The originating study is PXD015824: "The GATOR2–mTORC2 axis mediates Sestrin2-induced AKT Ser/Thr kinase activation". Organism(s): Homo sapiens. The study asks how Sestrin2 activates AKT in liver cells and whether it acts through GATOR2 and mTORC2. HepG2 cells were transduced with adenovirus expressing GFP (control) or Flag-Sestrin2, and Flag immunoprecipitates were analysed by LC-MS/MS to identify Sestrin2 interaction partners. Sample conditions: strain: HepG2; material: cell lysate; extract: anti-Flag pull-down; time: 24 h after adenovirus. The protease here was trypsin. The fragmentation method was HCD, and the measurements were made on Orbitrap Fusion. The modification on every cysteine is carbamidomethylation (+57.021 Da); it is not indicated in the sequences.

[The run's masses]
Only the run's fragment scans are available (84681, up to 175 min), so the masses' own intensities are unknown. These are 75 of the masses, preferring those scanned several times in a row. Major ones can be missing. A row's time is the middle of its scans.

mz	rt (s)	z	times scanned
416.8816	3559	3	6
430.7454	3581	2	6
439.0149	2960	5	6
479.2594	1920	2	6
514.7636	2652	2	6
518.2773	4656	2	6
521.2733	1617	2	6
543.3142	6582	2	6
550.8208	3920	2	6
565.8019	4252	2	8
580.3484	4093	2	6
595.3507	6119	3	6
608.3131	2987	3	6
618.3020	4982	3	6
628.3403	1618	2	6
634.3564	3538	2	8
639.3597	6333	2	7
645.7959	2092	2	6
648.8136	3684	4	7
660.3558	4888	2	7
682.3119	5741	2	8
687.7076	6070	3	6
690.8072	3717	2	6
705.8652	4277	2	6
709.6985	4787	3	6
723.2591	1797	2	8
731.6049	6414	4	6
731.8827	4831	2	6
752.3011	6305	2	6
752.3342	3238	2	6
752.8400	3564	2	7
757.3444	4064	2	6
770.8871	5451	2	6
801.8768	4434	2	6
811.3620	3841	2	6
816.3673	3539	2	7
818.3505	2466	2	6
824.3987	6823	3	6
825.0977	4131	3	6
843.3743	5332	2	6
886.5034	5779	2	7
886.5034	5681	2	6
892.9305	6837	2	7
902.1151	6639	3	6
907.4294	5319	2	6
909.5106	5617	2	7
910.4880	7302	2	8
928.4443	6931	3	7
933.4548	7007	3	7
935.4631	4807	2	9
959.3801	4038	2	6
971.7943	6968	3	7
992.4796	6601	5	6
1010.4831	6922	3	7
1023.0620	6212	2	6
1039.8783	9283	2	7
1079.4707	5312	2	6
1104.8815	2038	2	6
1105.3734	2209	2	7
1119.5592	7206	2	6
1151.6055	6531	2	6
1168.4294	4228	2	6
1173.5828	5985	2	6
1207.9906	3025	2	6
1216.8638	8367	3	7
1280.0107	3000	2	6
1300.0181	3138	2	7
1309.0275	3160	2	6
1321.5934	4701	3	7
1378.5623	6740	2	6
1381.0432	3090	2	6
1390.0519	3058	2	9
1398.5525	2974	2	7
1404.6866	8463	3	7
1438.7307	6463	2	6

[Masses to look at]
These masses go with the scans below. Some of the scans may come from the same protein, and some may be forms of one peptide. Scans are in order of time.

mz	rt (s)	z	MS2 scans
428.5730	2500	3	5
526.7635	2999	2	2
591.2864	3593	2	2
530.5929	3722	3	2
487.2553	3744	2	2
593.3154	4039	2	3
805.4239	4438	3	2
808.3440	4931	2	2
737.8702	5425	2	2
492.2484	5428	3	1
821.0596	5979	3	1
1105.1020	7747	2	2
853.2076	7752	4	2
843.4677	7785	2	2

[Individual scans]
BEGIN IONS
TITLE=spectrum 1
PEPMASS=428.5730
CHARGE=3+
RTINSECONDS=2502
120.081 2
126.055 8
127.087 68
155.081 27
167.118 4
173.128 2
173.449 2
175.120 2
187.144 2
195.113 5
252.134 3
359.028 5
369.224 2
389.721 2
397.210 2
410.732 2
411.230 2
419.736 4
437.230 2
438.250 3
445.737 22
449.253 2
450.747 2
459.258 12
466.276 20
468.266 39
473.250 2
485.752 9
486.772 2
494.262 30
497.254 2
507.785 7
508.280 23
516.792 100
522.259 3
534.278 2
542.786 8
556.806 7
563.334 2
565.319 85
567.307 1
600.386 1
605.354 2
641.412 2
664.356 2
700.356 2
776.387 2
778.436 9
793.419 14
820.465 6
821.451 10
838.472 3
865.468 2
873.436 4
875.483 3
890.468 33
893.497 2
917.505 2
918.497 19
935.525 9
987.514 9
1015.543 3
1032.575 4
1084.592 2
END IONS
Labelled peaks: 175.120 is y1+, 605.354 is y5+, 1032.575 is y9+, 516.792 is y9++, 565.319 is y10++, 155.081 is b2+, 252.134 is b3+, 1015.543 is y9-NH3+, 508.280 is y9-NH3++, 556.806 is y10-NH3++, 127.087 is a2+, 167.118 is int(PP-CO), 195.113 is int(PP)
Potential peptides:
1. GPPGLAWPPVHR: 75%

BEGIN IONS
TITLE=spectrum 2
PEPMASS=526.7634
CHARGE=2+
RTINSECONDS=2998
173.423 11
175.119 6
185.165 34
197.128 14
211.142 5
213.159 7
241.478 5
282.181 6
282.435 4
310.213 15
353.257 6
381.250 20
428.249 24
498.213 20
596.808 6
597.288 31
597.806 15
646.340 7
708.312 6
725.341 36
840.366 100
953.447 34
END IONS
Labelled peaks: 175.119 is y1+, 498.213 is y3+, 597.288 is y4+, 725.341 is y5+, 840.366 is y6+, 953.447 is y7+, 213.159 is b2+, 708.312 is y5-NH3+, 185.165 is a2+
Potential peptides:
1. VLDQVCYR: 99%

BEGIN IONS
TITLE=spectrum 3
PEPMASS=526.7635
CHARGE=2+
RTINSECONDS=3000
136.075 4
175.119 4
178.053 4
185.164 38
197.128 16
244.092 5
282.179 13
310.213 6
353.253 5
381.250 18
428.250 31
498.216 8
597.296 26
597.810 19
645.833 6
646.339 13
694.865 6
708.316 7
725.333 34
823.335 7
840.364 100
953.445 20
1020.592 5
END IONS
Same precursor as scan 2 and at about the same time. Recurring here: that scan's y1+, y3+, y5+, y6+ and y7+.
Labelled peaks: 175.119 is y1+, 498.216 is y3+, 725.333 is y5+, 840.364 is y6+, 953.445 is y7+, 708.316 is y5-NH3+, 823.335 is y6-NH3+, 185.164 is a2+, 244.092 is int(DQ), 136.075 is Y immonium
Potential peptides:
1. VLDQVCYR: 99%

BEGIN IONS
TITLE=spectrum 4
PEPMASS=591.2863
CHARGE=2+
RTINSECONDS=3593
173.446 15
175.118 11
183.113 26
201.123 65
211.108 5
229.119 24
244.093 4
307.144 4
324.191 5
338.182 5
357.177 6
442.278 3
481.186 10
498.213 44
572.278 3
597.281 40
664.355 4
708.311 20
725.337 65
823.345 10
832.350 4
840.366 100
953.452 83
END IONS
Compared with scan 3, this peptide measures about 129.05 Da heavier. Shared peaks include that scan's y1+, y3+, y5+, y6+ and y7+.
Labelled peaks: 175.118 is y1+, 338.182 is y2+, 498.213 is y3+, 597.281 is y4+, 725.337 is y5+, 840.366 is y6+, 953.452 is y7+, 229.119 is b2+, 481.186 is y3-NH3+, 708.311 is y5-NH3+, 823.345 is y6-NH3+, 211.108 is b2-H2O+, 324.191 is b3-H2O+, 201.123 is a2+, 244.093 is int(DQ), 357.177 is int(LDQ)
Potential peptides:
1. EVLDQVCYR: 99%

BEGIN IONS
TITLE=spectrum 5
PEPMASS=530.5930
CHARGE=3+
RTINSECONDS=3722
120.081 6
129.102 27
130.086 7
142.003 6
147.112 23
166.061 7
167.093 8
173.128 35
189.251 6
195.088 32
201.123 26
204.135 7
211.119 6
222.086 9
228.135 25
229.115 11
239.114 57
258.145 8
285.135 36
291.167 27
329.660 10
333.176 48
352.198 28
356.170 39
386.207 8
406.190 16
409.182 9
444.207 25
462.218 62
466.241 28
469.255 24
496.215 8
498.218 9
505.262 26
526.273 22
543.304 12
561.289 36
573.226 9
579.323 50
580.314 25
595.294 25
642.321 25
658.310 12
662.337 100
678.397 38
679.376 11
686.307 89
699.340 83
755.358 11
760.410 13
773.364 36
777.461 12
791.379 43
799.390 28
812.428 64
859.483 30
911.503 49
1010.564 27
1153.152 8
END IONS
Labelled peaks: 147.112 is y1+, 333.176 is y3+, 167.093 is y3++, 462.218 is y4+, 561.289 is y5+, 662.337 is y6+, 791.379 is y7+, 285.135 is b2+, 356.170 is b3+, 469.255 is b4+, 526.273 is b5+, 686.307 is b6+, 799.390 is b7+, 129.102 is y1-H2O+, 130.086 is y1-NH3+, 258.145 is y2-H2O+, 444.207 is y4-H2O+, 773.364 is y7-H2O+, 658.310 is a6+, 173.128 is int(TV-CO), 201.123 is int(TV), 120.081 is F immonium
Potential peptides:
1. FHAIGCLETVEGEK: 99%

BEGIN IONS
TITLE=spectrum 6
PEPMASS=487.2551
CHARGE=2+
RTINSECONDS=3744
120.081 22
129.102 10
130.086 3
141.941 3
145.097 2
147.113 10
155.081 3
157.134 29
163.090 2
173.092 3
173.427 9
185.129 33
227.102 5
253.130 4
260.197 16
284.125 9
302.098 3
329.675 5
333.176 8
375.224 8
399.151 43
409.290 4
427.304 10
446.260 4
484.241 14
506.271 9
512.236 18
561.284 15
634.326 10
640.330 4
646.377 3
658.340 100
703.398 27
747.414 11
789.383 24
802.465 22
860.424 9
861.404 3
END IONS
Labelled peaks: 147.113 is y1+, 260.197 is y2+, 375.224 is y3+, 561.284 is y5+, 658.340 is y6+, 329.675 is y6++, 789.383 is y7+, 860.424 is y8+, 185.129 is b2+, 129.102 is y1-H2O+, 130.086 is y1-NH3+, 640.330 is y6-H2O+, 157.134 is a2+, 155.081 is int(PG), 284.125 is int(PGE), 302.098 is int(GED), 399.151 is int(PGED), 512.236 is int(PGEDL)
Potential peptides:
1. LAMPGEDLK: 99%

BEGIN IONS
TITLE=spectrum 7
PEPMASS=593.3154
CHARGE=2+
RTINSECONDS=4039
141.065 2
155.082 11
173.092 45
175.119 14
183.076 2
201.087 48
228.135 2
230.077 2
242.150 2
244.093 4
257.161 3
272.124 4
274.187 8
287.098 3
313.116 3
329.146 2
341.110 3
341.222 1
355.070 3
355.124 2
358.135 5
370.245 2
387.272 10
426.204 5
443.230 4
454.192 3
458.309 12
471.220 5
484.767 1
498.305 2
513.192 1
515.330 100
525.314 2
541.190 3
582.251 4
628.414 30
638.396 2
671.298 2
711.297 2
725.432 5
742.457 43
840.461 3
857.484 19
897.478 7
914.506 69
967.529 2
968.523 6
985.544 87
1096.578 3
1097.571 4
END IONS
Labelled peaks: 175.119 is y1+, 274.187 is y2+, 387.272 is y3+, 458.309 is y4+, 515.330 is y5+, 628.414 is y6+, 742.457 is y7+, 857.484 is y8+, 914.506 is y9+, 985.544 is y10+, 201.087 is b2+, 272.124 is b3+, 329.146 is b4+, 671.298 is b7+, 257.161 is y2-NH3+, 370.245 is y3-NH3+, 498.305 is y5-NH3+, 725.432 is y7-NH3+, 840.461 is y8-NH3+, 897.478 is y9-NH3+, 967.529 is y10-H2O+, 968.523 is y10-NH3+, 1096.578 is y11-H2O+, 183.076 is b2-H2O+, 541.190 is b6-NH3+, 711.297 is b8-NH3+, 173.092 is a2+, 228.135 is int(NL), 230.077 is int(DN), 242.150 is int(LGA), 244.093 is int(AGD), 287.098 is int(GDN), 358.135 is int(AGDN)
Potential peptides:
1. AEAGDNLGALVR: 99%

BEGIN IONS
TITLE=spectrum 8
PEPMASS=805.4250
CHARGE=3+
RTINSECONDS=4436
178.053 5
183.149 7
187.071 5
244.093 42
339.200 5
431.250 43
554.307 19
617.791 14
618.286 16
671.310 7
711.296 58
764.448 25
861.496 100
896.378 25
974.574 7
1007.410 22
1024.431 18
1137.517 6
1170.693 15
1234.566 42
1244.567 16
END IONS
Labelled peaks: 554.307 is y5+, 764.448 is y7+, 861.496 is y8+, 431.250 is y8++, 974.574 is y9+, 1170.693 is y11+, 1244.567 is b15+, 671.310 is b16++
Potential peptides:
1. GPSAAGGHPGPAASEPVLPPLPGPQR: 60%
Another precursor seems to contribute: DAGMPIQGQPCFCK [z=2] - 187.071 is b2+, 244.093 is b3+, 711.296 is y5+, 896.378 is y7+, 1024.431 is y8+, 1137.517 is y9+, 1234.566 is y10+

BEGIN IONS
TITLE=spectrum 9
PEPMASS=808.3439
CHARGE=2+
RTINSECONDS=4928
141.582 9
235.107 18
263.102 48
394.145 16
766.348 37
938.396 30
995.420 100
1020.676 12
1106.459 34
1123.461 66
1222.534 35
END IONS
Labelled peaks: 766.348 is y7+, 938.396 is y9+, 995.420 is y10+, 1123.461 is y11+, 1222.534 is y12+, 263.102 is b2+, 394.145 is b3+, 1106.459 is y11-NH3+, 235.107 is a2+
Potential peptides:
1. DFMVQGGDFSEGNGR: 90%

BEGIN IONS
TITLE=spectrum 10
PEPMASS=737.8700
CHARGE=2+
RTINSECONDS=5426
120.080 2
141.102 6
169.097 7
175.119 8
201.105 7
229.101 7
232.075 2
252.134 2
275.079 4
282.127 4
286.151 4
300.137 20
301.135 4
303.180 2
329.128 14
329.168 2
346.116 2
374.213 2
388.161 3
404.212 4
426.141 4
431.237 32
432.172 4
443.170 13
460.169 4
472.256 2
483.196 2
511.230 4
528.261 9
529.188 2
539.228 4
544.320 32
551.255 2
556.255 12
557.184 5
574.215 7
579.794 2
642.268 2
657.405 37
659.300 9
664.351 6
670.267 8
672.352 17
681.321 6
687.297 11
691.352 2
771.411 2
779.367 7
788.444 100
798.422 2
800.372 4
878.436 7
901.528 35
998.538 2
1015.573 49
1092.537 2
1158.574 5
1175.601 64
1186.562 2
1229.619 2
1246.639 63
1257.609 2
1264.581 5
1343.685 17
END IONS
Labelled peaks: 175.119 is y1+, 303.180 is y2+, 374.213 is y3+, 431.237 is y4+, 544.320 is y5+, 657.405 is y6+, 788.444 is y7+, 901.528 is y8+, 1015.573 is y9+, 1175.601 is y10+, 1246.639 is y11+, 1343.685 is y12+, 672.352 is y12++, 229.101 is b2+, 300.137 is b3+, 460.169 is b4+, 574.215 is b5+, 687.297 is b6+, 286.151 is y2-NH3+, 771.411 is y7-NH3+, 998.538 is y9-NH3+, 1158.574 is y10-NH3+, 579.794 is y10-NH3++, 1229.619 is y11-NH3+, 282.127 is b3-H2O+, 557.184 is b5-NH3+, 670.267 is b6-NH3+, 201.105 is a2+, 432.172 is a4+, 659.300 is a6+, 141.102 is int(PA-CO), 169.097 is int(PA), 232.075 is int(AC), 275.079 is int(CN), 329.128 is int(PAC), 346.116 is int(ACN), 443.170 is int(PACN), 472.256 is int(NIML), 556.255 is int(PACNI)
Potential peptides:
1. MPACNIMLLGAQR: 99%

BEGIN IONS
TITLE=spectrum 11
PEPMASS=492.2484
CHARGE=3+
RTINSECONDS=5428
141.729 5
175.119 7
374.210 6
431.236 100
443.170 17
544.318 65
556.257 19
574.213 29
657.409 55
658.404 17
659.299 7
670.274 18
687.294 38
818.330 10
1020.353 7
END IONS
Same neutral mass as scan 10, at another charge and at about the same time. The peaks in common include scan 10's b5+, b6+, y1+, y3+, y4+, y5+ and y6+.
Labelled peaks: 175.119 is y1+, 374.210 is y3+, 431.236 is y4+, 544.318 is y5+, 657.409 is y6+, 574.213 is b5+, 687.294 is b6+, 818.330 is b7+, 670.274 is b6-NH3+, 659.299 is a6+, 443.170 is int(PACN), 556.257 is int(PACNI)
Potential peptides:
1. MPACNIMLLGAQR: 99%

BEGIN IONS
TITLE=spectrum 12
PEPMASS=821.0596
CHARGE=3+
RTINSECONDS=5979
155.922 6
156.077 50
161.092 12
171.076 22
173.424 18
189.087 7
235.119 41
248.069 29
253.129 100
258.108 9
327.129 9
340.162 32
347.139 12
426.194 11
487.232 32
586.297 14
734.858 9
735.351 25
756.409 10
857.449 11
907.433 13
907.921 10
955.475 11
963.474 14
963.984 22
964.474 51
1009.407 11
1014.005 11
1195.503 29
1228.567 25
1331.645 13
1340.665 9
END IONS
Labelled peaks: -
Potential peptides: no confident match

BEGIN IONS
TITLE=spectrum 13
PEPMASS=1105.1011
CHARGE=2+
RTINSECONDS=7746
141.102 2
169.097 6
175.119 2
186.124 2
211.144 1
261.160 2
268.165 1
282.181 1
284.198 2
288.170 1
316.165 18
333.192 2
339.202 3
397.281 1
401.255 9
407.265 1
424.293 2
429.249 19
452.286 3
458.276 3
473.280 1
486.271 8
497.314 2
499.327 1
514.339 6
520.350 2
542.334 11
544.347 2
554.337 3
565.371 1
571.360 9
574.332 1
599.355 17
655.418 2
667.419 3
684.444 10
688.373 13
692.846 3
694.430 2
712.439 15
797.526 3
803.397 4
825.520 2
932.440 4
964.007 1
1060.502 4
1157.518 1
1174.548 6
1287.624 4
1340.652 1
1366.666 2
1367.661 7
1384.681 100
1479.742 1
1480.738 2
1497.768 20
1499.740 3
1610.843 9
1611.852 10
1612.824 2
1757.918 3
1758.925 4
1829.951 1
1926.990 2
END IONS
Labelled peaks: 1384.681 is y12+, 692.846 is y12++, 1497.768 is y13+, 712.439 is b6+, 825.520 is b7+, 1366.666 is y12-H2O+, 1367.661 is y12-NH3+, 1479.742 is y13-H2O+, 1480.738 is y13-NH3+, 339.202 is b3-NH3+, 452.286 is b4-NH3+, 694.430 is b6-H2O+, 684.444 is a6+, 797.526 is a7+
Potential peptides:
1. KLNIKDLLSQMHHYNAGVK: 60%

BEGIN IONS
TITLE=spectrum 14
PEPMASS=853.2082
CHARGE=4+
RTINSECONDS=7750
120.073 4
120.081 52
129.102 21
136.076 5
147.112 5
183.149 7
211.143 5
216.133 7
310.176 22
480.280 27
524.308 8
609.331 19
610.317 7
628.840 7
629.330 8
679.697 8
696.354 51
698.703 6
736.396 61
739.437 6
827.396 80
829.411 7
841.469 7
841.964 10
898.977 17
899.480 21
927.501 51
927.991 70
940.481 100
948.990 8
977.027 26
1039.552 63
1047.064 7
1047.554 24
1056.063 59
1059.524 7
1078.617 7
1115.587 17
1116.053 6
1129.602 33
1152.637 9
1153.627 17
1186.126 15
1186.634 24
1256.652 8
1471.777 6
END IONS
Labelled peaks: 147.112 is y1+, 310.176 is y2+, 480.280 is y4+, 609.331 is y5+, 696.354 is y6+, 827.396 is y7+, 940.481 is y8+, 1039.552 is y9+, 1152.637 is y10+, 216.133 is b2+, 739.437 is b7+, 1078.617 is b10+, 1471.777 is b14+, 736.396 is b14++, 841.469 is b16++, 898.977 is b17++, 927.501 is b18++, 977.027 is b19++, 1056.063 is b21++, 1129.602 is b22++, 1186.126 is b23++, 129.102 is y1-H2O+, 1047.064 is b21-H2O++, 1047.554 is b21-NH3++, 183.149 is int(PI-CO), 211.143 is int(PI), 524.308 is int(PIIAE), 120.081 is F immonium, 136.076 is Y immonium, 841.964 is b16++ iso1, 899.480 is b17++ iso1, 1186.634 is b23++ iso1
Potential peptides:
1. SKPIIAEPEIHGAQPLDGVTGFLVLMSEGLYK: 99%

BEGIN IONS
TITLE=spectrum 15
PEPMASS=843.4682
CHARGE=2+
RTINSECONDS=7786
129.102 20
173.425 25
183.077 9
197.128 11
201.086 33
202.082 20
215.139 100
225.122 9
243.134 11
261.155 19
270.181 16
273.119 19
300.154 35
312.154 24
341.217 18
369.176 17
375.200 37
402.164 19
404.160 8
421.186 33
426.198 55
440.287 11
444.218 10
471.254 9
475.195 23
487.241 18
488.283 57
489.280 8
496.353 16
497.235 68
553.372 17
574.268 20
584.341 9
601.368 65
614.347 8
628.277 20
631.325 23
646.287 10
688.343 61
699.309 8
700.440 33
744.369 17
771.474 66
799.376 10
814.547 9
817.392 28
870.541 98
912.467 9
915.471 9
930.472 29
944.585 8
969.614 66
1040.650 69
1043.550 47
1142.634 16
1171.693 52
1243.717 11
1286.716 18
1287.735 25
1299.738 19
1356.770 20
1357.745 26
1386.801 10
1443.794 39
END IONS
Labelled peaks: 261.155 is y2+, 375.200 is y3+, 488.283 is y4+, 601.368 is y5+, 700.440 is y6+, 771.474 is y7+, 870.541 is y8+, 969.614 is y9+, 1040.650 is y10+, 1171.693 is y11+, 1299.738 is y13+, 1356.770 is y14+, 1443.794 is y15+, 243.134 is b2+, 646.287 is b7+, 915.471 is b10+, 129.102 is y1-H2O+, 471.254 is y4-NH3+, 584.341 is y5-NH3+, 225.122 is b2-H2O+, 312.154 is b3-H2O+, 369.176 is b4-H2O+, 426.198 is b5-H2O+, 497.235 is b6-H2O+, 628.277 is b7-H2O+, 699.309 is b8-H2O+, 215.139 is a2+, 202.082 is int(SGG), 270.181 is int(AVV), 273.119 is int(SGGA), 341.217 is int(LLN), 440.287 is int(VLLN)
Potential peptides:
1. EISGGAMAVVAVLLNNK: 99%

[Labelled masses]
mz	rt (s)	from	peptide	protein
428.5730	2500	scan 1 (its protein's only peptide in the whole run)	GPPGLAWPPVHR (uncertain)	CIMIP2B, if the peptide is right (rests on one peptide)
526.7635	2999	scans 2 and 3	VLDQVCYR	SF3A1
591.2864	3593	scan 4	EVLDQVCYR	SF3A1
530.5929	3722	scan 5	FHAIGCLETVEGEK	TRAF2
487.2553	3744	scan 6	LAMPGEDLK	TUFM
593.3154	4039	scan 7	AEAGDNLGALVR	TUFM
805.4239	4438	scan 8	GPSAAGGHPGPAASEPVLPPLPGPQR (uncertain)	PIDD1, if the peptide is right
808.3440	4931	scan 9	DFMVQGGDFSEGNGR	PPIG
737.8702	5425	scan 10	MPACNIMLLGAQR	PRPF31
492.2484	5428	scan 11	MPACNIMLLGAQR	PRPF31
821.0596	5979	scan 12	no label	-
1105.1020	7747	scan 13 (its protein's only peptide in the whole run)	KLNIKDLLSQMHHYNAGVK (uncertain)	TEX10, if the peptide is right (rests on one peptide)
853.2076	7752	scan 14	SKPIIAEPEIHGAQPLDGVTGFLVLMSEGLYK	TAB1
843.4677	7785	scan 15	EISGGAMAVVAVLLNNK	TAB1

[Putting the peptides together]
- Scans 2, 3 and 4: 2 peptides of Splicing factor 3A subunit 1 (SF3A1, Q15459). These scans cover residues 238-246 of its 793 residues.
- Scans 6 and 7: 2 peptides of Elongation factor Tu, mitochondrial (TUFM, P49411). These scans cover residues 319-330 and 400-408 of its 455 residues.
- Scans 14 and 15: 2 peptides of TGF-beta-activated kinase 1 and MAP3K7-binding protein 1 (TAB1, Q15750). These scans cover residues 161-177 and 263-294 of its 504 residues.